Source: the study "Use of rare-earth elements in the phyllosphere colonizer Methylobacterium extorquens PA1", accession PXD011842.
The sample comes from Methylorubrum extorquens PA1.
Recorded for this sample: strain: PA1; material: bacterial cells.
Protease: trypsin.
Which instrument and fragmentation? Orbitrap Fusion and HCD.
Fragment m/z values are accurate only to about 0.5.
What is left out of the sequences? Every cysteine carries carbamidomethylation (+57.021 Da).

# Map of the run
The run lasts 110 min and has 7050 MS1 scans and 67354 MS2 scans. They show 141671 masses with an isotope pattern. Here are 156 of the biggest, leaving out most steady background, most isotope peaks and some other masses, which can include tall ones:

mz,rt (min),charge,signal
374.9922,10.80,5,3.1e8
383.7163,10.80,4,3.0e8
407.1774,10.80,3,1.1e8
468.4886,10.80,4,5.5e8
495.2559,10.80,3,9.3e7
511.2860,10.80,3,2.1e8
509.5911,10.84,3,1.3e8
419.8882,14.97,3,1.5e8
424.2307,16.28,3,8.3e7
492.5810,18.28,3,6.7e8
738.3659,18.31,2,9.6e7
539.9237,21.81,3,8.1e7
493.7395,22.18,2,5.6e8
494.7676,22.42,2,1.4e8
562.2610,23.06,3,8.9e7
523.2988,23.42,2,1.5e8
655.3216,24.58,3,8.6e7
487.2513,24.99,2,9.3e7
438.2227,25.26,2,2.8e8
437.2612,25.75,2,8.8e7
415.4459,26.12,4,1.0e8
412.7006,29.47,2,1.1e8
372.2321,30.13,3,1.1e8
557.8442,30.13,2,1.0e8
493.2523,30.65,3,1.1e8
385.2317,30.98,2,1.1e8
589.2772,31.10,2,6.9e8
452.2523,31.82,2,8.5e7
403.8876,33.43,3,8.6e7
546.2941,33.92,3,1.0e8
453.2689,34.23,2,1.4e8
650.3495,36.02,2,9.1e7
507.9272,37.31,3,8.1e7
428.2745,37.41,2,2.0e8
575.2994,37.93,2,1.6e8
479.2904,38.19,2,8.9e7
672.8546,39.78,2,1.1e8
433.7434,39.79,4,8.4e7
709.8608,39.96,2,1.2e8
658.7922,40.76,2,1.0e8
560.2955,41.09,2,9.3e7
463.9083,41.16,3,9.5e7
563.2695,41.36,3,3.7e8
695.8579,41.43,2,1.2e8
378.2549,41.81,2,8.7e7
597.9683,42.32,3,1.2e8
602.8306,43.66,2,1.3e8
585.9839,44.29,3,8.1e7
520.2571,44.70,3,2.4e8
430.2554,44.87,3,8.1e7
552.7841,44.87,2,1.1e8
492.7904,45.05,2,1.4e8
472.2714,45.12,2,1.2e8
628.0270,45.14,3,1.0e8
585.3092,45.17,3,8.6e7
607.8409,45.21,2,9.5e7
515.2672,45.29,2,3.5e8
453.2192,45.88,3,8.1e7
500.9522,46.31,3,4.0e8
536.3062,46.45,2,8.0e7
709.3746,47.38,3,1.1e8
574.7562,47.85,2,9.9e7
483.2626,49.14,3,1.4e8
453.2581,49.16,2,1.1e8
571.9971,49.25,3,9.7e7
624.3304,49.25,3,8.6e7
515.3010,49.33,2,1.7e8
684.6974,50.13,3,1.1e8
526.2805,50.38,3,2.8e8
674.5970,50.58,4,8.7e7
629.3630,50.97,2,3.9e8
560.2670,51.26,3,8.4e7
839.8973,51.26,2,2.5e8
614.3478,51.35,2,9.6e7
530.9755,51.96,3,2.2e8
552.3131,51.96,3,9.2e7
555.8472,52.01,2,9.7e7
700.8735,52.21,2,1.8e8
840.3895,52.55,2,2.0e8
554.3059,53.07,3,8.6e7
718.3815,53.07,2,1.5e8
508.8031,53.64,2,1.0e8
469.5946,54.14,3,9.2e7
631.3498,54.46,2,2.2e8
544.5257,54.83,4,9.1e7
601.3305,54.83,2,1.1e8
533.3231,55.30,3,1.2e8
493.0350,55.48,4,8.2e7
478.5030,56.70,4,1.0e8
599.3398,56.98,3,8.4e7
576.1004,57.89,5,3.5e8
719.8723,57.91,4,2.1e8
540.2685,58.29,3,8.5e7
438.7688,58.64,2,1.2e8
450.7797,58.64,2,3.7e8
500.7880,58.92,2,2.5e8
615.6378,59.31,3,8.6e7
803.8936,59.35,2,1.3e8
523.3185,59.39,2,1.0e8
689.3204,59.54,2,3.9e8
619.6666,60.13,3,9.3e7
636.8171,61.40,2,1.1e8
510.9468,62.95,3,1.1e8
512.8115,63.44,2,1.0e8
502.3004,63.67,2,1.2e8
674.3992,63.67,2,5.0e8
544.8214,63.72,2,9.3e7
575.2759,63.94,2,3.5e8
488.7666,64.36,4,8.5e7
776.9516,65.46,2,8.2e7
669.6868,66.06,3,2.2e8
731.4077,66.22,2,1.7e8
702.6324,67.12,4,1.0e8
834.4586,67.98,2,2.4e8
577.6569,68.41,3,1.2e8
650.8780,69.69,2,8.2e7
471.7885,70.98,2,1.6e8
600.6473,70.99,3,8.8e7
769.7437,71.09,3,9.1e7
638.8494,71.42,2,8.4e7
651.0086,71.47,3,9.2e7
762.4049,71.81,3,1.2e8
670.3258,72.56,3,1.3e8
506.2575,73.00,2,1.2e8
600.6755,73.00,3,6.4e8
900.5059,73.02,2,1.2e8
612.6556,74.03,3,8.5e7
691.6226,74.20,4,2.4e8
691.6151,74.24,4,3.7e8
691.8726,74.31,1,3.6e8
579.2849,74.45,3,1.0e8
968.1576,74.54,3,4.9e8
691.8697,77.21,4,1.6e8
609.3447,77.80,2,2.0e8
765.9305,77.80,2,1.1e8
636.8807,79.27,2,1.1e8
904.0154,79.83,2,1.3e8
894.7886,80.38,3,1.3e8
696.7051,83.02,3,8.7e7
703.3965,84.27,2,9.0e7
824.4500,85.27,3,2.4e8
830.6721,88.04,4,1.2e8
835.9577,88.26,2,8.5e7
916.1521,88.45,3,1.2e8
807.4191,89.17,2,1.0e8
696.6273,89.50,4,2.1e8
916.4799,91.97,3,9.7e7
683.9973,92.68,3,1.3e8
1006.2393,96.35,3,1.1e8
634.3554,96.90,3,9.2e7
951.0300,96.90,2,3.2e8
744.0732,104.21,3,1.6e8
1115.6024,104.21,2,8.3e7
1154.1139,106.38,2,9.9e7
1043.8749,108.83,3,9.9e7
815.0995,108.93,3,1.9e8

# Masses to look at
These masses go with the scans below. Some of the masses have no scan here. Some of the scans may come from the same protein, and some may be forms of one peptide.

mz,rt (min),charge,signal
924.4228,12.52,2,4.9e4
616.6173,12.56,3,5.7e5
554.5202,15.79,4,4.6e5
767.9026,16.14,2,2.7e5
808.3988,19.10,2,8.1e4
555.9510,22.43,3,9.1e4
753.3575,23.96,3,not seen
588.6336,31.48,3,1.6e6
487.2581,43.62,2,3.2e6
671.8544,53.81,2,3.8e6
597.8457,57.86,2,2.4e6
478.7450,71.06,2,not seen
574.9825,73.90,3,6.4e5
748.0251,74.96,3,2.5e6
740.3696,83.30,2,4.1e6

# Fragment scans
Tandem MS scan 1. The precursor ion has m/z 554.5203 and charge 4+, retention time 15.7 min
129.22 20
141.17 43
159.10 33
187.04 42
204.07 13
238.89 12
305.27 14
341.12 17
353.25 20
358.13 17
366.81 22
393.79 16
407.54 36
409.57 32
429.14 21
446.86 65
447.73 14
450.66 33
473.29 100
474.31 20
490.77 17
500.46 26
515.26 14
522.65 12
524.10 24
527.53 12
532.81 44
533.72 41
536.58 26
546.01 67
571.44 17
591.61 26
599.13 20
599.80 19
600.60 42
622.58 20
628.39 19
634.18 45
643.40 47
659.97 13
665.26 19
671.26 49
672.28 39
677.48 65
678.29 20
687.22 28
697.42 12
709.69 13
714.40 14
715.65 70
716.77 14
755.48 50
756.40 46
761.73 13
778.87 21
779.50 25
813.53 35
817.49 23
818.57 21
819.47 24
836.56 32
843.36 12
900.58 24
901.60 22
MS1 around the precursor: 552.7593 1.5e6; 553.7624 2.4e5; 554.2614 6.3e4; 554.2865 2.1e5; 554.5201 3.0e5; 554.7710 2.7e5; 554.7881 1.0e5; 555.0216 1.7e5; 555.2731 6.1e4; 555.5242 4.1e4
Fragment assignments: y2 +GK (204.07), y3 +T (305.27), y5 +PA (473.29), y8 +PKD (813.53), y8²⁺ (407.54), y9 +S (900.58), y14²⁺ (643.40), y15²⁺ +S (687.22), y19³⁺ (634.18), b2 +AD (187.04), b7 (843.36), y1-H2O (129.22), b6-H2O (697.42), a2 (159.10), y10²⁺ or b9-H2O²⁺ (500.46), y12²⁺ or y6-NH3 (571.44), y13²⁺ or b12-H2O²⁺ (599.80), y5 13C (474.31)
Peptide: ADEQRDQSSGAAVSPKDPATGK
Chance of being right: 99%
Protein: Uncharacterized protein (KEC54_22050, A0A1P8QPY1, Methylorubrum extorquens)

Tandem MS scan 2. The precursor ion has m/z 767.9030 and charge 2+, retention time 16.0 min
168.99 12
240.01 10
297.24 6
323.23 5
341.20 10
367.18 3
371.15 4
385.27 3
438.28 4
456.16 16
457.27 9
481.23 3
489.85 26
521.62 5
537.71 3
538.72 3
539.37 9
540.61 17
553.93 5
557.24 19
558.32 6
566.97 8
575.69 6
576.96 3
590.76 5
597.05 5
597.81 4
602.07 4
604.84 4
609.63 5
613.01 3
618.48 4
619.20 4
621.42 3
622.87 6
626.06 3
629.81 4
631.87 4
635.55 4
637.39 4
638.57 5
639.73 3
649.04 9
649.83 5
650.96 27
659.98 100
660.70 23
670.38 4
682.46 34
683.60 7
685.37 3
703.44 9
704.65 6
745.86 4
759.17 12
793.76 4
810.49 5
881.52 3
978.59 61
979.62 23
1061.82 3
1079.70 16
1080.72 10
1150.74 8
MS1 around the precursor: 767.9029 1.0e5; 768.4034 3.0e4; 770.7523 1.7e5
Fragment assignments: y6 (682.46), y7 +Q (810.49), y8 +A (881.52), y9 +P (978.59), y9²⁺ (489.85), y10 +T (1079.70), y10²⁺ (540.61), y11 +A (1150.74), y13²⁺ +PA (659.98), b4 (385.27), b5 +A (456.16), b6 +T (557.24), y11-H2O²⁺ (566.97), y13-H2O²⁺ (650.96), b4-H2O (367.18), b5-H2O (438.28), b6-H2O (539.37), p-H2O²⁺ (759.17), b6 13C (558.32), y6 13C (683.60), y9 13C (979.62), y10 13C (1080.72)
Peptide: TDPAATPAQPKPNAR
Chance of being right: 99%
Protein: Transcription antitermination protein NusB (nusB, A0A1S1P250, Methylorubrum extorquens)

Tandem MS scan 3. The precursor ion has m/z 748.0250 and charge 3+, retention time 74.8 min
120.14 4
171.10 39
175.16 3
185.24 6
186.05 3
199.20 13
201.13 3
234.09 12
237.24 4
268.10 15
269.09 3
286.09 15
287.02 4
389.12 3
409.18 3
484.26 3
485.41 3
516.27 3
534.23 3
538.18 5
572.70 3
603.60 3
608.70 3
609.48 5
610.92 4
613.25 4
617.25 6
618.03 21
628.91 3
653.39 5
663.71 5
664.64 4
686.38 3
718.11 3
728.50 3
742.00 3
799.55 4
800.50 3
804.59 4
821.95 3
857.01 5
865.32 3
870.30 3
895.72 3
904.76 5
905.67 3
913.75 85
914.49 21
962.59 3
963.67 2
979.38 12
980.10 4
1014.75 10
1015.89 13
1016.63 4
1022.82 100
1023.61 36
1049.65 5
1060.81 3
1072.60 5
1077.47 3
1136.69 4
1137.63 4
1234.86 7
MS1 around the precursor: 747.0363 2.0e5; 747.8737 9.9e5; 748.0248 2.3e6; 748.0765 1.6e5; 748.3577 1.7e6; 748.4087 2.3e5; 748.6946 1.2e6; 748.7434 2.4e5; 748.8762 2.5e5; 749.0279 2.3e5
Fragment assignments: y1 +R (175.16), y3 +AY (409.18), y4 +E (538.18), y11²⁺ (728.50), y14²⁺ +PSW (913.75), y15²⁺ +M (979.38), y16²⁺ +S (1022.82), b2 +VV (199.20), b3 +S (286.09), b3-H2O (268.10), a2 (171.10), immonium F (120.14)
Peptide: VVSMPSWELFERQDEAYR
Chance of being right: 99%
Protein: Transketolase (Mchl_4964, B7KTA9, Methylorubrum extorquens)

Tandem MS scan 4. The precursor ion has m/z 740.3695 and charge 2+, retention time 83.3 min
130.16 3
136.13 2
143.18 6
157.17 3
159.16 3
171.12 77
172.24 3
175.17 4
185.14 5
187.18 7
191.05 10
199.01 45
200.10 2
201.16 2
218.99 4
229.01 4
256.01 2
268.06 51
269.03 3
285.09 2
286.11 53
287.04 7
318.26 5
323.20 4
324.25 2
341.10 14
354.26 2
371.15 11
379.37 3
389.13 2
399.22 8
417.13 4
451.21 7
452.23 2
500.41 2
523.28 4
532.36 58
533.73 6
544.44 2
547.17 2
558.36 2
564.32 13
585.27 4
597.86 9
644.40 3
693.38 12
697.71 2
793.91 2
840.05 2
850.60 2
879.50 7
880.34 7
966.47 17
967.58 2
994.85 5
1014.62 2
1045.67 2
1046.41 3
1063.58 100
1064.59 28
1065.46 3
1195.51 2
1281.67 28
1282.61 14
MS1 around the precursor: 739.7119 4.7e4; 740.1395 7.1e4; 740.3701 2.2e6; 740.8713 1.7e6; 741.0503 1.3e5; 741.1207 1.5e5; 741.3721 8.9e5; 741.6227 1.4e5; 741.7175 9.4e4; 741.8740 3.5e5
Relative to scan 3, this peptide measures about 762.33 Da lighter. The peaks in common include that scan's b2, b3 and y1. Moved by the same mass, divided by the ion's charge: that scan's y14²⁺ to 532.36 (y8²⁺ here), y15²⁺ to 597.86 (y9²⁺ here).
Fragment assignments: y1 +R (175.17), y3 +FE (451.21), y4 +L (564.32), y5 +E (693.38), y6 +W (879.50), y7 +S (966.47), y8 +P (1063.58), y8²⁺ (532.36), y9²⁺ +M (597.86), y10 +S (1281.67), b2 +VV (199.01), b3 +S (286.11), b4 +M (417.13), y1-H2O (157.17), y8-NH3 (1046.41), b3-H2O (268.06), b4-H2O (399.22), a2 (171.12), a4 (389.13), immonium W (159.16), y3 13C (452.23), y7 13C (967.58), y8 13C (1064.59), y10 13C (1282.61)
Peptide: VVSMPSWELFER
Chance of being right: 99%
Protein: Transketolase (Mchl_4964, B7KTA9, Methylorubrum extorquens)

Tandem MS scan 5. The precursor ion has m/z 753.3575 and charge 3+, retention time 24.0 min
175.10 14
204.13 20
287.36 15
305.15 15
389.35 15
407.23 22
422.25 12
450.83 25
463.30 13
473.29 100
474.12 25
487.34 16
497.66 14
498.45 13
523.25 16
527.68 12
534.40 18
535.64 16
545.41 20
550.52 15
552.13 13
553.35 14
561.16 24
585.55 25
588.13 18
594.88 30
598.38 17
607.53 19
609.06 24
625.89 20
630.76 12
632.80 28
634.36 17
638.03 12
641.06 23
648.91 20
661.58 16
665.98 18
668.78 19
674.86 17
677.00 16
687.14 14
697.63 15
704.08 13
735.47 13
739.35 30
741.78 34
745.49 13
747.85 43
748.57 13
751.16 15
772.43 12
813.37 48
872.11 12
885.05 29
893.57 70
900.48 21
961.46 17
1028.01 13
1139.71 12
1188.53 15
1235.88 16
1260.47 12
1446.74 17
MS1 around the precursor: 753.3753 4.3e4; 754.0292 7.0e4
Fragment assignments: y2 +GK (204.13), y3 +T (305.15), y5 +PA (473.29), y8 +PKD (813.37), y8²⁺ (407.23), y9 +S (900.48), y9²⁺ (450.83), y15²⁺ (687.14), y16²⁺ +Q (751.16), y20³⁺ (677.00), b8²⁺ (487.34), b11 +SGA (1188.53), b11²⁺ (594.88), b12²⁺ +A (630.76), b17²⁺ (893.57), b20²⁺ +PAT (1028.01), y16-H2O²⁺ (741.78), y14-H2O²⁺ or y19³⁺ (634.36), y5 13C (474.12)
Peptide: [Carbamyl]-ADEQRDQSSGAAVSPKDPATGK
Chance of being right: 30%
Could also be: something else - 70%
Protein: Uncharacterized protein (KEC54_22050, A0A1P8QPY1, Methylorubrum extorquens), if the peptide is right

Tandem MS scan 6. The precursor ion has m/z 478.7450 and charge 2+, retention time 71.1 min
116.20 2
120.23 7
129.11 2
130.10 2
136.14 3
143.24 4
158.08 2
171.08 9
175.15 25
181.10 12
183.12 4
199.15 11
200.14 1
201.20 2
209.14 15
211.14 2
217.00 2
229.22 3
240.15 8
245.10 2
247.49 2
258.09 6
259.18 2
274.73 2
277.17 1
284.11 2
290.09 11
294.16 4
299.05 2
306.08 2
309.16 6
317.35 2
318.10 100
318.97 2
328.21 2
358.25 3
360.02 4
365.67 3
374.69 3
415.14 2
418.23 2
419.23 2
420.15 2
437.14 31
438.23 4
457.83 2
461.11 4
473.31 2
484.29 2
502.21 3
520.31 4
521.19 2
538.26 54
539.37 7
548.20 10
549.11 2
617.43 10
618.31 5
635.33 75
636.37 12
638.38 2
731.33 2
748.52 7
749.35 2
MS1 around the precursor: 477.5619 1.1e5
Fragment assignments: y1 +R (175.15), y2 +D (290.09), y3 +F (437.14), y4 +T (538.26), y5 +P (635.33), y5²⁺ (318.10), y6 +L (748.52), y6²⁺ (374.69), b2 +[Gln->pyro-Glu]-QP (209.14), y1-NH3 (158.08), y6-NH3 (731.33), b5-H2O (502.21), a2 (181.10), a3 (294.16), immonium F (120.23), y3 13C (438.23), y4 13C (539.37), y5 13C (636.37), y6 13C (749.35)
Peptide: [Gln->pyro-Glu]-QPLPTFDR
Chance of being right: 99%
Protein: Transketolase (Mchl_4964, B7KTA9, Methylorubrum extorquens)

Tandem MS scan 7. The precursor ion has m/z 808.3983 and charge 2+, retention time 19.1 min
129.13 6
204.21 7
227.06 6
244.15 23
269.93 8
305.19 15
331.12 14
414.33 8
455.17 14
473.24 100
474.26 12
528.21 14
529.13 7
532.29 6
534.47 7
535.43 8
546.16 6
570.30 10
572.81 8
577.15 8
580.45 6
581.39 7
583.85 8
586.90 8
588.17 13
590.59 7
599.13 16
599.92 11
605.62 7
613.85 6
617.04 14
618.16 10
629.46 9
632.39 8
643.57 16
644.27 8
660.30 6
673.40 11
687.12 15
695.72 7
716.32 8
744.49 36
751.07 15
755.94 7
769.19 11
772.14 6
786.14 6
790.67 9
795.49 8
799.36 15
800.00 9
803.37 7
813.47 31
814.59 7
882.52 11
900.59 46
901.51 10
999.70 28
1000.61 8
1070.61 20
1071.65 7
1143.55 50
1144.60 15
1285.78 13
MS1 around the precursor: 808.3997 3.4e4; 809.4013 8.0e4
Relative to scan 1, the neutral mass is about 599.27 Da lighter. Shared peaks include scan 1's y2, y3, y5, y8, y9, y14²⁺ and y15²⁺. Moved by the same mass: that scan's b7 to 244.15 (b2 here).
Fragment assignments: y2 +GK (204.21), y3 +T (305.19), y5 +PA (473.24), y6 +D (588.17), y8 +PK (813.47), y9 +S (900.59), y10 +V (999.70), y11 +A (1070.61), y14 +SGA (1285.78), y14²⁺ (643.57), y15²⁺ +S (687.12), y16²⁺ +Q (751.07), b2 +DQ (244.15), b3 +S (331.12), b6 +SGA (546.16), b7 +A (617.04), b9 +VS (803.37), b12 +PKD (1143.55), y1-H2O (129.13), y5-H2O (455.17), y6-H2O (570.30), y8-H2O (795.49), b2-NH3 (227.06), b6-H2O (528.21), b7-H2O (599.13), b8 or y7 (716.32), y9-H2O or b10-H2O (882.52), p-H2O²⁺ (799.36), y5 13C (474.26), y8 13C (814.59), y9 13C (901.51), y11 13C (1071.65), b12 13C (1144.60)
Peptide: DQSSGAAVSPKDPATGK
Chance of being right: 99%
Protein: Uncharacterized protein (KEC54_22050, A0A1P8QPY1, Methylorubrum extorquens)

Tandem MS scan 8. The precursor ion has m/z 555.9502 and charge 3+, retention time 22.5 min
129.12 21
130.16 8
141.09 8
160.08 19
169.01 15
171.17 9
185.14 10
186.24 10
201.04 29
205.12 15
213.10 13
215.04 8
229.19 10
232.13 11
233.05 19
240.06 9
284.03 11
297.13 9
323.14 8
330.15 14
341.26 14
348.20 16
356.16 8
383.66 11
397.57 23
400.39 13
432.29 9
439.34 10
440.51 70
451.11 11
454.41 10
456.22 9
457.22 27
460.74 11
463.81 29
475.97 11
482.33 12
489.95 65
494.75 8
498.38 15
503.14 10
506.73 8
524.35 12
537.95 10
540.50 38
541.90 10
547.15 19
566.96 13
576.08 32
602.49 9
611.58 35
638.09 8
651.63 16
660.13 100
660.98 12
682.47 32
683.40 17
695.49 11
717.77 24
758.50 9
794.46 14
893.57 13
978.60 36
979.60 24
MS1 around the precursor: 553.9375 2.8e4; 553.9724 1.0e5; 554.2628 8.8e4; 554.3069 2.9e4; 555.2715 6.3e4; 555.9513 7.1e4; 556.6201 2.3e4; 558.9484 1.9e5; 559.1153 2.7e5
Relative to scan 2, this peptide measures about 131.04 Da heavier. Recurring here: scan 2's y6, y9, y9²⁺, y10²⁺ and y13²⁺.
Fragment assignments: y4 (457.22), y6 +PK (682.47), y9 +PAQ (978.60), y9²⁺ (489.95), y10²⁺ +T (540.50), y11²⁺ +A (576.08), y12²⁺ +A (611.58), y13²⁺ +P (660.13), y13³⁺ (440.51), y14²⁺ +D (717.77), b2 +MT (233.05), b3 +D (348.20), y4-H2O (439.34), b3-H2O (330.15), a2 (205.12), y2-NH3 or y4²⁺ (229.19), y6 13C (683.40), y9 13C (979.60)
Peptide: MTDPAATPAQPKPNAR
Chance of being right: 99%
Protein: Transcription antitermination protein NusB (nusB, A0A1S1P250, Methylorubrum extorquens)

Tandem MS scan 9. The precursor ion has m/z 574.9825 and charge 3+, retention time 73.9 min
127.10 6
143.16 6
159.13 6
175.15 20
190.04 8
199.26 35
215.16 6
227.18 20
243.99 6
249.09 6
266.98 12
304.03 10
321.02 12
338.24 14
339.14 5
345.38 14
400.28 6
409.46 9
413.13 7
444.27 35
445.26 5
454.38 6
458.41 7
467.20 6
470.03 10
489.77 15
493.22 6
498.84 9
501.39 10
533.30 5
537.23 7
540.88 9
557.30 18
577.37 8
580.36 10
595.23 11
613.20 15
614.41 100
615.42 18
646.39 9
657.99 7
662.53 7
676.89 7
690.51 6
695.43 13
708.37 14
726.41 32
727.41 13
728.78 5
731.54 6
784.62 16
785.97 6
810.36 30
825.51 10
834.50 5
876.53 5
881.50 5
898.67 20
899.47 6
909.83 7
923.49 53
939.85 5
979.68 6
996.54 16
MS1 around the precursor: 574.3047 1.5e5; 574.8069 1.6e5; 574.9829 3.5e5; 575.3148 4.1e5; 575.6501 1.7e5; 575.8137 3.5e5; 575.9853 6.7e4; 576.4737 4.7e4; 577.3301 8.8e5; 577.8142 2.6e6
Fragment assignments: y1 +R (175.15), y3 +GL (345.38), y4 +V (444.27), y5 +L (557.30), y6 +G (614.41), y8 +GL (784.62), y9 +N (898.67), b2 +EH (266.98), b3 +A (338.24), b6 +MGS (613.20), b7 +I (726.41), b8 +V (825.51), b8²⁺ (413.13), b10 +NG (996.54), b10²⁺ (498.84), b2-H2O (249.09), b6-H2O (595.23), b7-H2O (708.37), b10-H2O²⁺ (489.77), y4 13C (445.26), y6 13C (615.42), y9 13C (899.47)
Peptide: EHAMGSIVNGLGLVGLR
Chance of being right: 99%
Protein: Transketolase (Mchl_4964, B7KTA9, Methylorubrum extorquens)

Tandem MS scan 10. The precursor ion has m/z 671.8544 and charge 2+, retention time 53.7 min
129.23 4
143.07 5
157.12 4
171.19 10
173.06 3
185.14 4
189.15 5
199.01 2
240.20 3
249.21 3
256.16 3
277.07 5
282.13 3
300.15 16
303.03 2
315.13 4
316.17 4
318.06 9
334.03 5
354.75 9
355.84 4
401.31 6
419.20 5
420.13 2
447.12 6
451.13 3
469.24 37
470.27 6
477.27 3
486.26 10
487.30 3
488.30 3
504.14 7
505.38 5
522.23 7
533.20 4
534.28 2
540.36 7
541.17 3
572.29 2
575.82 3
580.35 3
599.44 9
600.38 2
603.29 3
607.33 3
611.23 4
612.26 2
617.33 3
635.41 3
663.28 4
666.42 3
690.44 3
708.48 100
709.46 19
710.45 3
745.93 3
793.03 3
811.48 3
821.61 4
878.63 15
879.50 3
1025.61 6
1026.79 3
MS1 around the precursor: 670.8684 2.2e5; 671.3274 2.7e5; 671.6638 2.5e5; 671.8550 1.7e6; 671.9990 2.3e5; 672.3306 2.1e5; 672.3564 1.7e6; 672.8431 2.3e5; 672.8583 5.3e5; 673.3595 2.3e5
Fragment assignments: y3 +PAK (315.13), y5 +PG (469.24), y6 +A (540.36), y8 +PA (708.48), y8²⁺ (354.75), y9 +I (821.61), y10 +G (878.63), y11 +F (1025.61), b2 +ST (189.15), b3 +E (318.06), b5 +FG (522.23), b6 +I (635.41), b2-H2O (171.19), b3-H2O (300.15), b4-H2O (447.12), b5-H2O (504.14), b6-H2O (617.33), a6 (607.33), y5 13C (470.27), y6 13C (541.17), y8 13C (709.46), y10 13C (879.50), y11 13C (1026.79)
Peptide: STEFGIPAAPGPAK
Chance of being right: 99%
Protein: Transcription antitermination protein NusB (nusB, A0A1S1P250, Methylorubrum extorquens)

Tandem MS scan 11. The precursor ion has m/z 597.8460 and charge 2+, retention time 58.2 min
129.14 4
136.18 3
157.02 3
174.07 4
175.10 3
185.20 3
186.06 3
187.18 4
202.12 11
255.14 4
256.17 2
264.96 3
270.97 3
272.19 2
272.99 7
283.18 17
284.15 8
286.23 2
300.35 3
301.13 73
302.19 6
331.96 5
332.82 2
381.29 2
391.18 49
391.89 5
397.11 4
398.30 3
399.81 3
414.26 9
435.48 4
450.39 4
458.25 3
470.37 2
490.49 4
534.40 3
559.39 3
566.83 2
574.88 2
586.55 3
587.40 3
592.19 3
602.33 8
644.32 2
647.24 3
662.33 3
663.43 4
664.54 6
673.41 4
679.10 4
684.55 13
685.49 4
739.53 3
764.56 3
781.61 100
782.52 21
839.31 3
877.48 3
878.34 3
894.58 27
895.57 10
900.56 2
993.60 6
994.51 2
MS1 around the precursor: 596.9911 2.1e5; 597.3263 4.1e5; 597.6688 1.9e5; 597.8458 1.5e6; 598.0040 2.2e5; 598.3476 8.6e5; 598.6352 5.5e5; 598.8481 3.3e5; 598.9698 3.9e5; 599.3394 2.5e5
Fragment assignments: y4 (458.25), y6 +PE (684.55), y7 +P (781.61), y7²⁺ (391.18), y8 +L (894.58), y9 +V (993.60), b2 +NS (202.12), b3 +V (301.13), b4 +L (414.26), y7-NH3 (764.56), b2-NH3 (185.20), b3-H2O (283.18), a2 (174.07), y6 13C (685.49), y7 13C (782.52), y8 13C (895.57), y9 13C (994.51)
Peptide: NSVLPPEVLAR
Chance of being right: 99%
Protein: Transketolase (Mchl_4964, B7KTA9, Methylorubrum extorquens)

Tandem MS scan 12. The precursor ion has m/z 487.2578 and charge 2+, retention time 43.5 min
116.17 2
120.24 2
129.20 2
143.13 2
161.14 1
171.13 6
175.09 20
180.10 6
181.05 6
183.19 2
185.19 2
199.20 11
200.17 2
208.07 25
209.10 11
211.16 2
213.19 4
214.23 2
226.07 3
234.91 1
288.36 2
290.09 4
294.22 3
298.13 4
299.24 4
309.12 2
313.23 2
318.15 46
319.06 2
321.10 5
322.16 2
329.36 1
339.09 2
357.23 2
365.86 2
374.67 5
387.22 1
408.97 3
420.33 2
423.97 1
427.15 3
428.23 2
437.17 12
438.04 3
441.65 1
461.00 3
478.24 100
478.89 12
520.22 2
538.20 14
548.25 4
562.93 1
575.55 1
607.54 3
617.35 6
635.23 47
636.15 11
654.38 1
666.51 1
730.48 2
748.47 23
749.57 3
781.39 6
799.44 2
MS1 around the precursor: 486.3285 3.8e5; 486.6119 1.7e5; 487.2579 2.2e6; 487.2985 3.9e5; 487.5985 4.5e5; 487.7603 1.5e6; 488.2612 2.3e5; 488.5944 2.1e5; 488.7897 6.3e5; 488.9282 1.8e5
Compared with scan 6, the neutral mass is about 17.03 Da heavier. Recurring here: scan 6's y1, y2, y3, y4, y5, y5²⁺, y6 and y6²⁺. Moved by the same mass: scan 6's b2 to 226.07.
Fragment assignments: y1 +R (175.09), y2 +D (290.09), y3 +F (437.17), y4 +T (538.20), y5 +P (635.23), y5²⁺ (318.15), y6 +L (748.47), y6²⁺ (374.67), b2 +QP (226.07), b3 +L (339.09), b7 (799.44), y5-H2O (617.35), b2-H2O (208.07), b3-H2O (321.10), b7-H2O (781.39), p-H2O²⁺ (478.24), y3 13C (438.04), y5 13C (636.15), y6 13C (749.57)
Peptide: QPLPTFDR
Chance of being right: 99%
Protein: Transketolase (Mchl_4964, B7KTA9, Methylorubrum extorquens)

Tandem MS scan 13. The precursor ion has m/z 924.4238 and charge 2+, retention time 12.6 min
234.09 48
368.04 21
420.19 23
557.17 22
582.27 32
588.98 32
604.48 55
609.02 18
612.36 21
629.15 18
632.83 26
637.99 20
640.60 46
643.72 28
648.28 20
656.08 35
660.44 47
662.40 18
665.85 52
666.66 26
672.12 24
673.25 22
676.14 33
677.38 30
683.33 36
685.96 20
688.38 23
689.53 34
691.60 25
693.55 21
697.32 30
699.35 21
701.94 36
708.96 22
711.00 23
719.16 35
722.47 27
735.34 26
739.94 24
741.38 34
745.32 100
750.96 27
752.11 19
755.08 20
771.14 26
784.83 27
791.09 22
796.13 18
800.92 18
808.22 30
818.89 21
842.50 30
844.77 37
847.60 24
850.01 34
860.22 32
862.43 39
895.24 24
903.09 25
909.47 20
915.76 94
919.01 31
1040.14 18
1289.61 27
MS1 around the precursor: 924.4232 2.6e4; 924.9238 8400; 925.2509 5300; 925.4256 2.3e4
Fragment assignments: y2 +SK (234.09), y4 +GE (420.19), y6 +PS (604.48), y7 +S (691.60), y9 +GN (862.43), y13 (1289.61), y15²⁺ +AE (745.32), b7 (688.38), b8-H2O (741.38), p-H2O²⁺ (915.76)
Peptide: AGTEAEEAARGNSPSGESK
Chance of being right: 99%
Protein: Uncharacterized protein (KEC54_22050, A0A1P8QPY1, Methylorubrum extorquens)

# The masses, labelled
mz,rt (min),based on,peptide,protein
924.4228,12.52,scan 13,AGTEAEEAARGNSPSGESK,Uncharacterized protein (A0A1P8QPY1)
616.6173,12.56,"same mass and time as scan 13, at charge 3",AGTEAEEAARGNSPSGESK,Uncharacterized protein (A0A1P8QPY1)
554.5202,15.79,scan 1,ADEQRDQSSGAAVSPKDPATGK,Uncharacterized protein (A0A1P8QPY1)
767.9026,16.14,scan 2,TDPAATPAQPKPNAR,nusB
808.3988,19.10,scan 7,DQSSGAAVSPKDPATGK,Uncharacterized protein (A0A1P8QPY1)
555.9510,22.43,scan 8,MTDPAATPAQPKPNAR,nusB
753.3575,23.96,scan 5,[Carbamyl]-ADEQRDQSSGAAVSPKDPATGK (only a guess),"Uncharacterized protein (A0A1P8QPY1), if the peptide is right"
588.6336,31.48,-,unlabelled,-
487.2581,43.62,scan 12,QPLPTFDR,Transketolase (B7KTA9)
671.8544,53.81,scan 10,STEFGIPAAPGPAK,nusB
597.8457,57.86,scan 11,NSVLPPEVLAR,Transketolase (B7KTA9)
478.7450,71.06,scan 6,[Gln->pyro-Glu]-QPLPTFDR,Transketolase (B7KTA9)
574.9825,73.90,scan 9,EHAMGSIVNGLGLVGLR,Transketolase (B7KTA9)
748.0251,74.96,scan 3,VVSMPSWELFERQDEAYR,Transketolase (B7KTA9)
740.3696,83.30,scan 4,VVSMPSWELFER,Transketolase (B7KTA9)

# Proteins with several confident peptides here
- Scans 1, 7 and 13: 3 peptides of Uncharacterized protein (KEC54_22050, A0A1P8QPY1, Methylorubrum extorquens). These scans cover residues 2-23 and 34-52 of its 61 residues. Scan 5 may belong here too.
- Scans 2, 8 and 10: 3 peptides of Transcription antitermination protein NusB (nusB, A0A1S1P250, Methylorubrum extorquens). These scans cover residues 1-16 and 156-169 of its 171 residues.
- Scans 3, 4, 6, 9, 11 and 12: 5 peptides of Transketolase (Mchl_4964, B7KTA9, Methylorubrum extorquens). These scans cover residues 434-450, 543-550 and 603-631 of its 691 residues.